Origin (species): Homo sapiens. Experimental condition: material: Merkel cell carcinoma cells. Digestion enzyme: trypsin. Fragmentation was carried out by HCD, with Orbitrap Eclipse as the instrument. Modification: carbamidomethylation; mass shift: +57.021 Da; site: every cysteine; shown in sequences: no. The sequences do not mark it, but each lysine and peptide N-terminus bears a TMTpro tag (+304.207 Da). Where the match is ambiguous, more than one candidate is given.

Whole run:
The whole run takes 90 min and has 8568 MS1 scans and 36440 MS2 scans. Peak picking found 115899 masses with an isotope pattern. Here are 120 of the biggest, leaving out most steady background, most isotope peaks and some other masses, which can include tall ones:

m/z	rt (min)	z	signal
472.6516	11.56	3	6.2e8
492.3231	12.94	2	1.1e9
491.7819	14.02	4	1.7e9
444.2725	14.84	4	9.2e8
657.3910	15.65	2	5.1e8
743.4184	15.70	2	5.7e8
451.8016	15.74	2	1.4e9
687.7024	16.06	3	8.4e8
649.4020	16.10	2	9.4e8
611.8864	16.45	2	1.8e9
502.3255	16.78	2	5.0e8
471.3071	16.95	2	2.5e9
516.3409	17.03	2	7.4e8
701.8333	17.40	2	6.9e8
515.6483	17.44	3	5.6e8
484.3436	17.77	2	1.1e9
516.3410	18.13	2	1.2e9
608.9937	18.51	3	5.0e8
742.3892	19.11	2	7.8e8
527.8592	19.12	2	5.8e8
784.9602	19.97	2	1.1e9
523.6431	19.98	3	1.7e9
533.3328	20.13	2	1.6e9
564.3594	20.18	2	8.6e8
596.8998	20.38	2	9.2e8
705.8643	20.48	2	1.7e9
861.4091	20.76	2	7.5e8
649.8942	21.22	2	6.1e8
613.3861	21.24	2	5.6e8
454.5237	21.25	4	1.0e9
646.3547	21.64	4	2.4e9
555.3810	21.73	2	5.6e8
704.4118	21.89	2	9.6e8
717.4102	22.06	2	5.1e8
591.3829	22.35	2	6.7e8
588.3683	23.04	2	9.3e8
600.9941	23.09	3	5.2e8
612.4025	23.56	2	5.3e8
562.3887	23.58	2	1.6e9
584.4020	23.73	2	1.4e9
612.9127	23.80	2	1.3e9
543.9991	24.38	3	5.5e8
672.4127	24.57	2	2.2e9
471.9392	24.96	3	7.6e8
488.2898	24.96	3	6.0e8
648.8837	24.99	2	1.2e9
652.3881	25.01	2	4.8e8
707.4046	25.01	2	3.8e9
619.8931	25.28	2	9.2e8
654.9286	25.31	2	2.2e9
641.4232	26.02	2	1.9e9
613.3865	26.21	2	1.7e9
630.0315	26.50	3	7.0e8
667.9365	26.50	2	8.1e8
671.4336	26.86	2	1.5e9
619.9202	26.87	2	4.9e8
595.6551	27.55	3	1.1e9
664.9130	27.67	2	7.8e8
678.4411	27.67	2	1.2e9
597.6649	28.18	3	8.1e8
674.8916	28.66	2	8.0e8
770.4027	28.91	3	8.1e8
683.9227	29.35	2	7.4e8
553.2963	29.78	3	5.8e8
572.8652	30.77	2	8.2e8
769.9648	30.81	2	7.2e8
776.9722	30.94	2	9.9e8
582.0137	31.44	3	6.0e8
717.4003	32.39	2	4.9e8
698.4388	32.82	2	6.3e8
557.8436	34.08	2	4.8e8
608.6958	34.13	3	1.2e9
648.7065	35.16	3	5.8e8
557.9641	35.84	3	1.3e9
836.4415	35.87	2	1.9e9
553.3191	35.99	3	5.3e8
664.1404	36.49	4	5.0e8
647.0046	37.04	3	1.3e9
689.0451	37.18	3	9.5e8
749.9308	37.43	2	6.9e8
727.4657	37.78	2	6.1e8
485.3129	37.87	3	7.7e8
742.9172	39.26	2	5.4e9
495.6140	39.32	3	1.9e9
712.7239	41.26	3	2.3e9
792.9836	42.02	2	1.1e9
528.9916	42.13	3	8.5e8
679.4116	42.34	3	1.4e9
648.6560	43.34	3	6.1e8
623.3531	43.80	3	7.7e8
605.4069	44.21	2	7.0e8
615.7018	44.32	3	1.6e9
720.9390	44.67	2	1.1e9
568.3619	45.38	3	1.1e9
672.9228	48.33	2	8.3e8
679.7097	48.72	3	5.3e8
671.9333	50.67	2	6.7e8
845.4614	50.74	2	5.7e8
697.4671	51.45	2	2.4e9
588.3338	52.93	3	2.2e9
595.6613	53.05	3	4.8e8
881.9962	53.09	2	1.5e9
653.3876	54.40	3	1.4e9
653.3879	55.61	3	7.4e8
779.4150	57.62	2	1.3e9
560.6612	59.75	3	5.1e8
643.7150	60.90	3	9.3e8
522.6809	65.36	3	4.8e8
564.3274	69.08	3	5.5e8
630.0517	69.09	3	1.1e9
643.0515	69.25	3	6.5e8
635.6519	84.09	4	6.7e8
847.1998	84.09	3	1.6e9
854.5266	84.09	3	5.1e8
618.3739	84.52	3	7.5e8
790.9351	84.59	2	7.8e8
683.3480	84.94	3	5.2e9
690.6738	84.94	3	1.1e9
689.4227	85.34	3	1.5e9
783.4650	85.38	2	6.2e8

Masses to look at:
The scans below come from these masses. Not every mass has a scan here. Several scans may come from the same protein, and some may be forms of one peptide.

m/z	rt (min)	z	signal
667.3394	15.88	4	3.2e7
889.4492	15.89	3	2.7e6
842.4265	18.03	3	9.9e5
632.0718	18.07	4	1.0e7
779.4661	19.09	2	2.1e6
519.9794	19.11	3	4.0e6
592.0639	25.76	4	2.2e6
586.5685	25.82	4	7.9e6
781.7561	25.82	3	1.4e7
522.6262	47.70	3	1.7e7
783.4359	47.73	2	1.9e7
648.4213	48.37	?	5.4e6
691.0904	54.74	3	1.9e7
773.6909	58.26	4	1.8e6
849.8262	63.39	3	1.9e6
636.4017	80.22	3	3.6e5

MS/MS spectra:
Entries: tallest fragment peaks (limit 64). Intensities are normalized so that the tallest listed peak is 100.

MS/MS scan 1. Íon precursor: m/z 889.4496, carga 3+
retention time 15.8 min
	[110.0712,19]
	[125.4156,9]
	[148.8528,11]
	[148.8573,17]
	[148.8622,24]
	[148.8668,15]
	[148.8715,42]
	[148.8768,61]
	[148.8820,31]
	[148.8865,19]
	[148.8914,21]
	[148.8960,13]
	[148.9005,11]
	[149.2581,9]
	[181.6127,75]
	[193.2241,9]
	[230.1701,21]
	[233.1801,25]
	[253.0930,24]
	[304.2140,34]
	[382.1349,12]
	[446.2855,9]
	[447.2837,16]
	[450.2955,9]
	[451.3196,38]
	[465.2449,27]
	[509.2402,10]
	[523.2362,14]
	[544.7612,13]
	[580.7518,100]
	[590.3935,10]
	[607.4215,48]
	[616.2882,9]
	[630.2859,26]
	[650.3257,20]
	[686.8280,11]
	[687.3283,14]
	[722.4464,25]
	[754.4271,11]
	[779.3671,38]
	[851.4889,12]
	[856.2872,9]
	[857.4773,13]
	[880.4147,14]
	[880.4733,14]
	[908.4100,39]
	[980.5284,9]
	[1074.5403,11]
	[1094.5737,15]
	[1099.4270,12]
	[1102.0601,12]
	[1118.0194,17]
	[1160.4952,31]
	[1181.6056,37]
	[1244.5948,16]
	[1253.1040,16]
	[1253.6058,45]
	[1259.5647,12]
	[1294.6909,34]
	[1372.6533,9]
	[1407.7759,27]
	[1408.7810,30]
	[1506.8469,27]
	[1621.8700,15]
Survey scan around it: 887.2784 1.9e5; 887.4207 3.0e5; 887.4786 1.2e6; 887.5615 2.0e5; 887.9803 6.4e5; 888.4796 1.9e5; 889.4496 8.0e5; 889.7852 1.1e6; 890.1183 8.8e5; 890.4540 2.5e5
Best candidate: CGQEEHDVLLSNEEDRK (prob. 99%)
Source protein: Testin (TES, Q9UGI8)
Ion assignments: 580.7518 b7^2, 607.4215 y2, 908.4100 b5, 451.3196 y1, 779.3671 b4, 1181.6056 y7, 304.2140 y2^2, 1294.6909 y8, 1160.4952 b7, 1408.7810 y9 M+1, 1407.7759 y9, 1506.8469 y10, 465.2449 b1, 630.2859 b8^2, 722.4464 y3, 253.0930 HD internal, 650.3257 b3, 110.0712 imm(H), 1094.5737 y6, 1621.8700 y11, 880.4147 a5, 523.2362 b6^2, 687.3283 b9^2 M+1, 382.1349 EHD internal, 1259.5647 b8, 851.4889 y4, 686.8280 b9^2, 590.3935 y2-17, 1372.6533 b9, 980.5284 y5

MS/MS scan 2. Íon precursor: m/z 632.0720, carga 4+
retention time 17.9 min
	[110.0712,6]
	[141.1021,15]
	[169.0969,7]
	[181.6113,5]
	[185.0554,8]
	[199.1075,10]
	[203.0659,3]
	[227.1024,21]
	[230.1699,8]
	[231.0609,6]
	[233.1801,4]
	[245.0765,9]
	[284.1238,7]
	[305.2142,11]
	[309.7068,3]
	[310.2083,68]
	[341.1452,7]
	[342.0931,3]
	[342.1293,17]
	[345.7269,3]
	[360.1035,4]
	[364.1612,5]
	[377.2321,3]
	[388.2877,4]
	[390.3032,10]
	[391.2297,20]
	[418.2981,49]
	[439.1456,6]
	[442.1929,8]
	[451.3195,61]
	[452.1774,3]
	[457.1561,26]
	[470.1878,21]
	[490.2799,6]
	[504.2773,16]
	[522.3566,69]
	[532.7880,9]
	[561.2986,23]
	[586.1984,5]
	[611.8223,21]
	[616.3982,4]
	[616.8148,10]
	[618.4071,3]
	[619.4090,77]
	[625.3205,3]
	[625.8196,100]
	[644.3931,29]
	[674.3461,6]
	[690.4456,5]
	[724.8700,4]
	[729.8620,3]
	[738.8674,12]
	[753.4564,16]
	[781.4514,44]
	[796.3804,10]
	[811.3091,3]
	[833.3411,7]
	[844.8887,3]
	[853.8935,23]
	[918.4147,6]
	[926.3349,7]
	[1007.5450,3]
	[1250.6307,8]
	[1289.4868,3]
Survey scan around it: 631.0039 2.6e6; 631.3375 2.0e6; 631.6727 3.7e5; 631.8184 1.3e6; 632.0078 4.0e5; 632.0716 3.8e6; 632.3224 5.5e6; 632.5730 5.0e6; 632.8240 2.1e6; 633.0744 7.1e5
Best candidate: LPEHPEGGEPEDDEAPAK (prob. 99%)
Source protein: Cell growth-regulating nucleolar protein (LYAR, Q9NX58)
Ion assignments: 625.8196 b9^2, 619.4090 y3, 522.3566 y2, 310.2083 y3^2, 451.3195 y1, 418.2981 b1, 781.4514 b4, 644.3931 b3, 457.1561 PEDD internal, 853.8935 b13^2, 561.2986 b8^2, 227.1024 PE internal, 470.1878 PEGGE internal, 391.2297 b4^2, 342.1293 PED internal, 753.4564 a4, 504.2773 b6^2, 141.1021 AP-28 internal, 738.8674 b11^2, 305.2142 intact tag, 616.8148 b9-18^2, 390.3032 a1, 199.1075 PE-28 internal, 796.3804 b12^2, 245.0765 ED internal, 532.7880 b7^2, 1250.6307 b9, 169.0969 AP internal, 284.1238 PEG internal, 341.1452 PEGG internal, 110.0712 imm(H), 674.3461 b10^2, 918.4147 b14^2, 231.0609 DD internal, 586.1984 PEDDE internal, 364.1612 PEH internal, 690.4456 y4, 360.1035 EDD internal, 616.3982 a3, 729.8620 b11-18^2, 844.8887 b13-18^2, 1007.5450 b6, 342.0931 EDD-18 internal, 345.7269 y4^2, 203.0659 DD-28 internal

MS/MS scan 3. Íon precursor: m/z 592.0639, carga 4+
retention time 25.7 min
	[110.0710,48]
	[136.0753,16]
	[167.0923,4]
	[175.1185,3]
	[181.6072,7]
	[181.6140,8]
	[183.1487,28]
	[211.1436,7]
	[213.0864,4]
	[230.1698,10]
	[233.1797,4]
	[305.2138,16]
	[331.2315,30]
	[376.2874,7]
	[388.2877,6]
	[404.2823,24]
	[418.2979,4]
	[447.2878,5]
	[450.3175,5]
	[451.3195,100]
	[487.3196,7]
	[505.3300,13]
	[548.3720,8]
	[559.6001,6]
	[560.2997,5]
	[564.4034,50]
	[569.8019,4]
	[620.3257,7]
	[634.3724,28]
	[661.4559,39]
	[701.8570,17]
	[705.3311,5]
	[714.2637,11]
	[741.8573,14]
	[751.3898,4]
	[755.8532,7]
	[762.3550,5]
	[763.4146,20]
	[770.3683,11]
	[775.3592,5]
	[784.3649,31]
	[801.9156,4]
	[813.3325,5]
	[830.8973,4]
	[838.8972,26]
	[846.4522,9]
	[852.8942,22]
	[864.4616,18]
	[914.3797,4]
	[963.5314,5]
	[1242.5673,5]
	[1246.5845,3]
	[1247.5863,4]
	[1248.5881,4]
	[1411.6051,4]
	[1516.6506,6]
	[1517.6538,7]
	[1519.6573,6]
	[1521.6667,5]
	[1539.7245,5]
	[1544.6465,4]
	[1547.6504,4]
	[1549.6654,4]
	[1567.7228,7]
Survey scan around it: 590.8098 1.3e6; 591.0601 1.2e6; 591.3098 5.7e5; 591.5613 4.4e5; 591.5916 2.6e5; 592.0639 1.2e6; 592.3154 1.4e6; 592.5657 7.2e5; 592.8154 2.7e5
Best candidate: not identified

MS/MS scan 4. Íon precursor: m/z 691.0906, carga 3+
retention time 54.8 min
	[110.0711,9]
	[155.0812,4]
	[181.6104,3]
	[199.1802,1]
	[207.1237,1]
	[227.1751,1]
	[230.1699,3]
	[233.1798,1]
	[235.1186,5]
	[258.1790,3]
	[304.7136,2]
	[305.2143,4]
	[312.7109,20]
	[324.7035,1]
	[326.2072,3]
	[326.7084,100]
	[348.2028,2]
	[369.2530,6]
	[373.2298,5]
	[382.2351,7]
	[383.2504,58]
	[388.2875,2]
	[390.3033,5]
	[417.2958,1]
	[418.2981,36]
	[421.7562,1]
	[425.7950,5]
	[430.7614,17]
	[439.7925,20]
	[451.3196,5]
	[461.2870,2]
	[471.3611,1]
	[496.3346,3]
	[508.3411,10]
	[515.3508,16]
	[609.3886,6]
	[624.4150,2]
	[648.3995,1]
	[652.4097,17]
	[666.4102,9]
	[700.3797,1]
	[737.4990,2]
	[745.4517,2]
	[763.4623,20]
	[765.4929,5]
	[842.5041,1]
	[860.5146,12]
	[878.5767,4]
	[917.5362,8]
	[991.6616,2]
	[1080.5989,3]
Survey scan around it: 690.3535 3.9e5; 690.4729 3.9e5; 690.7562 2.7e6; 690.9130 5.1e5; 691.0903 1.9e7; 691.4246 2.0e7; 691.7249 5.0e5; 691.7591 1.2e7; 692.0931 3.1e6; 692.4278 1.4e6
Best candidate: LPHLLLYGPPGTGK (prob. 99%)
Source protein: Replication factor C subunit 5 (RFC5, P40937)
Ion assignments: 326.7084 b3^2, 383.2504 b4^2, 418.2981 b1, 439.7925 b5^2, 763.4623 y5, 430.7614 y6^2, 652.4097 b3, 515.3508 b2, 860.5146 y6, 508.3411 y2, 666.4102 y4, 110.0711 imm(H), 917.5362 y7, 382.2351 y5^2, 609.3886 y3, 765.4929 b4, 373.2298 y5-18^2, 235.1186 PH internal, 390.3033 a1, 451.3196 y1, 305.2143 intact tag, 878.5767 b5, 155.0812 GP internal, 496.3346 b6^2, 1080.5989 y8, 737.4990 a4, 624.4150 a3, 991.6616 b6, 461.2870 PHLL internal, 745.4517 y5-18, 348.2028 PHL internal, 207.1237 PH-28 internal, 421.7562 y6-18^2, 842.5041 y6-18, 227.1751 LL internal, 199.1802 LL-28 internal, 324.7035 y4-18^2, 648.3995 y4-18

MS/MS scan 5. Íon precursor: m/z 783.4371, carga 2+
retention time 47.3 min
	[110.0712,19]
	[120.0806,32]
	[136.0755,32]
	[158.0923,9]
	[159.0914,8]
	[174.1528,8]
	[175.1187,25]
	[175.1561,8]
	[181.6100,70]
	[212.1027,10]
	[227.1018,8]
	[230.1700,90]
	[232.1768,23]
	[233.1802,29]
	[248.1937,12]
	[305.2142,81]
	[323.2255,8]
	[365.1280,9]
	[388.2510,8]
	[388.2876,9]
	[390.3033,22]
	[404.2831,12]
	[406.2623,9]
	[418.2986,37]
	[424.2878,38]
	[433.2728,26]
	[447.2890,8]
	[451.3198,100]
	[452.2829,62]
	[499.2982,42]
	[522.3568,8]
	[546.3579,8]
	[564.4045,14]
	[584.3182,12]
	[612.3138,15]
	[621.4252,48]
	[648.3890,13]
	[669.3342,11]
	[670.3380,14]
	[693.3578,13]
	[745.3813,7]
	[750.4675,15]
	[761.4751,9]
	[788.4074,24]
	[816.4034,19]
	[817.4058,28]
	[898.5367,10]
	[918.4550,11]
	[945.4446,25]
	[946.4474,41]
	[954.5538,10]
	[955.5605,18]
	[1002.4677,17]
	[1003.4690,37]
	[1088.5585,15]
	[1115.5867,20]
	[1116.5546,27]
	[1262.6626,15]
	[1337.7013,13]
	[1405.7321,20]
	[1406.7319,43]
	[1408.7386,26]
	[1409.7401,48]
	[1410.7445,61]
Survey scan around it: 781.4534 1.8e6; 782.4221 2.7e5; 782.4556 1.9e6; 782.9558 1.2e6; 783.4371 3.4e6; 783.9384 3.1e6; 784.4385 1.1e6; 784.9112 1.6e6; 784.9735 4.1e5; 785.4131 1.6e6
Best candidate: FCGFEGLK (prob. 99%)
Source protein: Ecto-NOX disulfide-thiol exchanger 2 (ENOX2, Q16206)
Ion assignments: 451.3198 y1, 305.2142 intact tag, 452.2829 b1, 621.4252 y3, 424.2878 a1, 120.0806 imm(F), 945.4446 b5, 788.4074 a4, 816.4034 b4, 1002.4677 b6, 750.4675 y4, 612.3138 b2, 564.4045 y2, 584.3182 a2, 669.3342 b3, 954.5538 y6, 365.1280 CGF internal

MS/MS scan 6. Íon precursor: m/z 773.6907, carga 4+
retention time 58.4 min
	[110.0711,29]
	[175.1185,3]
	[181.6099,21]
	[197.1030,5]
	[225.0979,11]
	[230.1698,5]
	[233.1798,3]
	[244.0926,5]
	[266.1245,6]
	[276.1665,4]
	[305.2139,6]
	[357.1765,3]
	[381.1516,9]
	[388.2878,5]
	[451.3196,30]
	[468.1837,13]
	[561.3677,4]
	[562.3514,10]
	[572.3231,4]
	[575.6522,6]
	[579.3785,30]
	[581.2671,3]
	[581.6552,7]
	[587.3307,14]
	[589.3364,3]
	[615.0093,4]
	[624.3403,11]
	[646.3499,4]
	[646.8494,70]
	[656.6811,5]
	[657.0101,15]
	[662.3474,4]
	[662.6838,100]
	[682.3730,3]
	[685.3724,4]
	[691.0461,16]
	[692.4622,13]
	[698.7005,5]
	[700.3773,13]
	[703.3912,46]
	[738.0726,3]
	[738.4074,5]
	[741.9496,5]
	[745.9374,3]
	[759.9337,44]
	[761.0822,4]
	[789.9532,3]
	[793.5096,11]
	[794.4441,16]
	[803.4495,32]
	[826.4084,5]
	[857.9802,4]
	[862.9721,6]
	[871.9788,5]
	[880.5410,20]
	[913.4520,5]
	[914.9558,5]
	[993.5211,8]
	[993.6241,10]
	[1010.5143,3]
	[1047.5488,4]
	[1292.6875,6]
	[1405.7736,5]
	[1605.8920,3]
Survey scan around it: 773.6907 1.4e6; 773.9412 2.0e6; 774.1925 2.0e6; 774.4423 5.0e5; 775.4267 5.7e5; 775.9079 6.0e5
Best candidate: YRPQTLNDLISHQDILSTIQK (prob. 99%)
Source protein: Replication factor C subunit 5 (RFC5, P40937)
Ion assignments: 662.6838 b14^3, 646.8494 b8^2, 703.3912 b9^2, 759.9337 b10^2, 803.4495 b11^2, 579.3785 y2, 451.3196 y1, 110.0711 imm(H), 880.5410 y5, 794.4441 b11-18^2, 700.3773 b15^3, 468.1837 SHQD internal, 692.4622 y3, 793.5096 y4, 624.3403 b13^3, 225.0979 SH internal, 993.6241 y6, 562.3514 y2-17, 381.1516 HQD internal, 993.5211 b14^2, 581.6552 b12^3, 305.2139 intact tag, 1292.6875 b8, 862.9721 b12-18^2, 266.1245 HQ internal, 197.1030 SH-28 internal, 738.4074 b16^3 M+1, 244.0926 QD internal, 1405.7736 b9, 871.9788 b12^2, 561.3677 y2-18, 1605.8920 b11, 738.0726 b16^3, 589.3364 b7^2, 357.1765 QDI internal

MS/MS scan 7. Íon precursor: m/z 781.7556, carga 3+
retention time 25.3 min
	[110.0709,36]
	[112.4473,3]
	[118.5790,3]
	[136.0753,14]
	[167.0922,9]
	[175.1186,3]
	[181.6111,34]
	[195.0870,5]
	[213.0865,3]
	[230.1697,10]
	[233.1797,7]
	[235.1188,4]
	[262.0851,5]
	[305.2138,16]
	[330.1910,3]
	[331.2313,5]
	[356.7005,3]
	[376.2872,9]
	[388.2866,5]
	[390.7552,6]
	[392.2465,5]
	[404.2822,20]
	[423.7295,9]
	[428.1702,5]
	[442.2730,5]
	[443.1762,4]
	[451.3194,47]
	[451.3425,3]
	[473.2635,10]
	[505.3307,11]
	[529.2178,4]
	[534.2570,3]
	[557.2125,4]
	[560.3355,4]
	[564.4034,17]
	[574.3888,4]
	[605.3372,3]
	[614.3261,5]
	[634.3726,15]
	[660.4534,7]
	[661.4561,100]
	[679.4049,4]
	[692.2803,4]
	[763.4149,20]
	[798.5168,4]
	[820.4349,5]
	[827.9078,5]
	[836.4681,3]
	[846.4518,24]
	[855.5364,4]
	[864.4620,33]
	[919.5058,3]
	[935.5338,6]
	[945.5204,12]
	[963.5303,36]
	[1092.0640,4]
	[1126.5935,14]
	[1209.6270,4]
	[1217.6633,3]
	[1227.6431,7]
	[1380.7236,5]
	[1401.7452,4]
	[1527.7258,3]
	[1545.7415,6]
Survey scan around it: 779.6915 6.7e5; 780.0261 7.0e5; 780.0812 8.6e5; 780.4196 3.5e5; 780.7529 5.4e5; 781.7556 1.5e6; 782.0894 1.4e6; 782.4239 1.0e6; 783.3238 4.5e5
Best candidate: VTEETVYTCTGHPLK (prob. 99%)
Source protein: Replication factor C subunit 5 (RFC5, P40937)
Ion assignments: 661.4561 y3, 451.3194 y1, 110.0709 imm(H), 963.5303 b6, 864.4620 b5, 846.4518 b5-18, 404.2822 b1, 763.4149 b4, 564.4034 y2, 305.2138 intact tag, 634.3726 b3, 1126.5935 b7, 136.0753 imm(Y), 945.5204 b6-18, 505.3307 b2, 376.2872 a1, 167.0922 GH-28 internal, 1227.6431 b8, 1545.7415 b11, 935.5338 a6, 331.2313 y3^2, 195.0870 GH internal, 1380.7236 y9, 262.0851 TC internal, 1209.6270 b8-18, 798.5168 y4, 235.1188 HP internal, 855.5364 y5, 836.4681 a5, 1527.7258 b11-18, 1217.6633 y8

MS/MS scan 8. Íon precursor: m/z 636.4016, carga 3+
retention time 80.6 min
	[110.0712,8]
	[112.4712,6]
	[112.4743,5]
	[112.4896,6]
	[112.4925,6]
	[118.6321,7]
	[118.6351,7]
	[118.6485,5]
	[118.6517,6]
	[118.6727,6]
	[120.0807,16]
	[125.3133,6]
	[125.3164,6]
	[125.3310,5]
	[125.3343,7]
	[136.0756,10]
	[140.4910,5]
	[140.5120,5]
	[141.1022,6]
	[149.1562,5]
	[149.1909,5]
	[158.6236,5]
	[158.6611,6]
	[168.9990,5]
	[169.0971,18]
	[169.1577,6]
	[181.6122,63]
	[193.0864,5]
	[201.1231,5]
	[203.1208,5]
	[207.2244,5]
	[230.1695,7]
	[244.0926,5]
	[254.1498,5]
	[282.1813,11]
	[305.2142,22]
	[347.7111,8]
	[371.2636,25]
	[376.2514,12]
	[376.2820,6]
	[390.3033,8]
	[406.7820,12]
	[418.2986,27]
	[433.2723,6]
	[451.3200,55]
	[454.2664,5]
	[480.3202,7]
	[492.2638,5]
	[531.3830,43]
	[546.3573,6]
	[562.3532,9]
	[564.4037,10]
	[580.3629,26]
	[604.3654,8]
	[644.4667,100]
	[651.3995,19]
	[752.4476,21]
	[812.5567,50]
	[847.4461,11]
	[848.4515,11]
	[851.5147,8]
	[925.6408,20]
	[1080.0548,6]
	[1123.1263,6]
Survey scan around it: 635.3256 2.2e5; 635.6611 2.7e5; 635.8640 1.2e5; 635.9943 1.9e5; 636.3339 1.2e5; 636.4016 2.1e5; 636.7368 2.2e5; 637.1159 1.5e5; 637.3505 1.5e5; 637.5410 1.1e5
Best candidate: ILIPALMVTAEK (prob. 99%)
Source protein: Bifunctional epoxide hydrolase 2 (EPHX2, P34913)
Ion assignments: 644.4667 b3, 451.3200 y1, 812.5567 b5, 531.3830 b2, 418.2986 b1, 580.3629 y2, 305.2142 intact tag, 752.4476 y4, 925.6408 b6, 651.3995 y3, 169.0971 PA internal, 282.1813 IPA internal, 562.3532 y2-18, 390.3033 a1, 851.5147 y5, 141.1022 PA-28 internal, 201.1231 VT internal

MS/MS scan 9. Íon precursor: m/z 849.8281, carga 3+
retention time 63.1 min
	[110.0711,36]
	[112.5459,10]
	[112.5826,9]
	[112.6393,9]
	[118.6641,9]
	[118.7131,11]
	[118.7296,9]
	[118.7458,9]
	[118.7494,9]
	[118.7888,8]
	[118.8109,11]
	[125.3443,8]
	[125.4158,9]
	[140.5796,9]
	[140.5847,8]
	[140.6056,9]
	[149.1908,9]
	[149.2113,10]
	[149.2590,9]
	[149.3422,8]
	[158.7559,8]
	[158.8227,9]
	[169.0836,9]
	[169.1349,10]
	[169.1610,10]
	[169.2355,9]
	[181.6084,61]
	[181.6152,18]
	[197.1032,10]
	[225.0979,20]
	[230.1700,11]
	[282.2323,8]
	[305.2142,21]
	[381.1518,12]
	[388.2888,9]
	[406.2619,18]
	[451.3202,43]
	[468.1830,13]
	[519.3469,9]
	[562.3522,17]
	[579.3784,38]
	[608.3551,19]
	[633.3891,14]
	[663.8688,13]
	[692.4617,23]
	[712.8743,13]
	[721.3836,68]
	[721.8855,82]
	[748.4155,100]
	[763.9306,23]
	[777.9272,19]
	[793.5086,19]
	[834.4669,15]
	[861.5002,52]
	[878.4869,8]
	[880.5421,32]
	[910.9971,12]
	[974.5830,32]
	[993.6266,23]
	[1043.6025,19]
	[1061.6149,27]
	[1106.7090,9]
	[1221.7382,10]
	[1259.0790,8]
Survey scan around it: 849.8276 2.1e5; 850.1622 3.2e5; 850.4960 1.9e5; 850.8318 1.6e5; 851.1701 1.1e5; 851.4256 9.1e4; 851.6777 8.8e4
Against scan 6, this peptide measures about 544.27 Da lighter. Recurring here: that scan's y1, y2, y3, y4, y5 and y6. Shifted by that mass, divided by the ion's charge: that scan's b8 to 748.4155 (b4 here), b9 to 861.5002 (b5 here), b11 to 1061.6149 (b7 here), b14^2 to 721.3836 (b10^2 here).
Best candidate: TLNDLISHQDILSTIQK (prob. 99%)
Source protein: Replication factor C subunit 5 (RFC5, P40937)
Ion assignments: 748.4155 b4, 721.8855 b10^2 M+1, 721.3836 b10^2, 861.5002 b5, 451.3202 y1, 579.3784 y2, 110.0711 imm(H), 974.5830 b6, 880.5421 y5, 1061.6149 b7, 692.4617 y3, 993.6266 y6, 305.2142 intact tag, 225.0979 SH internal, 1043.6025 b7-18, 793.5086 y4, 777.9272 b11^2, 406.2619 b1, 562.3522 y2-17, 834.4669 b12^2, 633.3891 b3, 468.1830 SHQD internal, 712.8743 b10-17^2, 663.8688 b9^2, 381.1518 HQD internal, 1221.7382 y8, 197.1032 SH-28 internal, 519.3469 b2, 1106.7090 y7

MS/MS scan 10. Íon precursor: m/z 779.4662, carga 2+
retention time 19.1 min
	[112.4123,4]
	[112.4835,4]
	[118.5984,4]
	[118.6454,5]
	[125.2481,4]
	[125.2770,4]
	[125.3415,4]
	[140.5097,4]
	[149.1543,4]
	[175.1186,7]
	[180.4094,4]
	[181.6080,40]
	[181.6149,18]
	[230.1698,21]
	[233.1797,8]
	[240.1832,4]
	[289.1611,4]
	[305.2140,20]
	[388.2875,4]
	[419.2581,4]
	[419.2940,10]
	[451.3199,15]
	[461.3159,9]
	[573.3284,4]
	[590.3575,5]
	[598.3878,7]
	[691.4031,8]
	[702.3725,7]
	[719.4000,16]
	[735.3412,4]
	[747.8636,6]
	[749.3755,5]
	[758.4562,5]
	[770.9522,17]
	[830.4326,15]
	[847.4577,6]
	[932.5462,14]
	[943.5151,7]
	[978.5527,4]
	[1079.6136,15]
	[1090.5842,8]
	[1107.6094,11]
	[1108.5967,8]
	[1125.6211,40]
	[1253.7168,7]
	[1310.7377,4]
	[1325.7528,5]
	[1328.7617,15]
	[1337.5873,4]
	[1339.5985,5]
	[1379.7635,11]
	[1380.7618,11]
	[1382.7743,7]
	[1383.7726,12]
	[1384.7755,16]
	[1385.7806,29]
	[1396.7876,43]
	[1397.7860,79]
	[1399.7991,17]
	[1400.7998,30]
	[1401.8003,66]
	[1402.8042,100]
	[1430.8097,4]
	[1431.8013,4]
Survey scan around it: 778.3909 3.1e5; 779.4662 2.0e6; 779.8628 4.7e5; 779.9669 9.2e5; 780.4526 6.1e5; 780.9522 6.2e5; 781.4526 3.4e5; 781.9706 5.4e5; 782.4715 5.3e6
Best candidate: REEQLFK (prob. 99%)
Source protein: Importin subunit alpha-5 (KPNA1, P52294) (or a close relative)
Ion assignments: 305.2140 intact tag, 770.9522 parent-17^2, 719.4000 b3, 1079.6136 y6-18, 830.4326 b4-17, 451.3199 y1, 1107.6094 b6, 461.3159 b1, 1090.5842 b6-17, 691.4031 a3, 943.5151 b5-17, 702.3725 b3-17, 598.3878 y2, 847.4577 b4, 590.3575 b2, 573.3284 b2-17

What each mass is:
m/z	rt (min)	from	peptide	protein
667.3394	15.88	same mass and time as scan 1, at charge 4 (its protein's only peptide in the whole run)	CGQEEHDVLLSNEEDRK	TES (rests on one peptide)
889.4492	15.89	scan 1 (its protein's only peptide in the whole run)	CGQEEHDVLLSNEEDRK	TES (rests on one peptide)
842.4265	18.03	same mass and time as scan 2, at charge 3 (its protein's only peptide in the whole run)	LPEHPEGGEPEDDEAPAK	LYAR (rests on one peptide)
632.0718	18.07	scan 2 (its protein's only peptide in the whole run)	LPEHPEGGEPEDDEAPAK	LYAR (rests on one peptide)
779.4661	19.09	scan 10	REEQLFK	KPNA1 (or a close relative)
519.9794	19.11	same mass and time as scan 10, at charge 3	REEQLFK	KPNA1 (or a close relative)
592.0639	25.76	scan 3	not assigned	-
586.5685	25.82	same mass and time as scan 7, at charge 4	VTEETVYTCTGHPLK	RFC5
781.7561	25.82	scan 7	VTEETVYTCTGHPLK	RFC5
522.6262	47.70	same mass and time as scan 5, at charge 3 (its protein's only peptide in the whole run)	FCGFEGLK	ENOX2 (rests on one peptide)
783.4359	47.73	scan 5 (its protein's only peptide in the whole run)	FCGFEGLK	ENOX2 (rests on one peptide)
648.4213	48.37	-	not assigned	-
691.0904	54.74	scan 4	LPHLLLYGPPGTGK	RFC5
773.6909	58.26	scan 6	YRPQTLNDLISHQDILSTIQK	RFC5
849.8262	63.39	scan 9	TLNDLISHQDILSTIQK	RFC5
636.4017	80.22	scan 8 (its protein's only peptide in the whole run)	ILIPALMVTAEK	EPHX2 (rests on one peptide)

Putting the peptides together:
- Scans 4, 6, 7 and 9: 4 peptides of Replication factor C subunit 5 (RFC5, P40937). These scans cover residues 26-46, 53-66 and 230-244 of its 340 residues.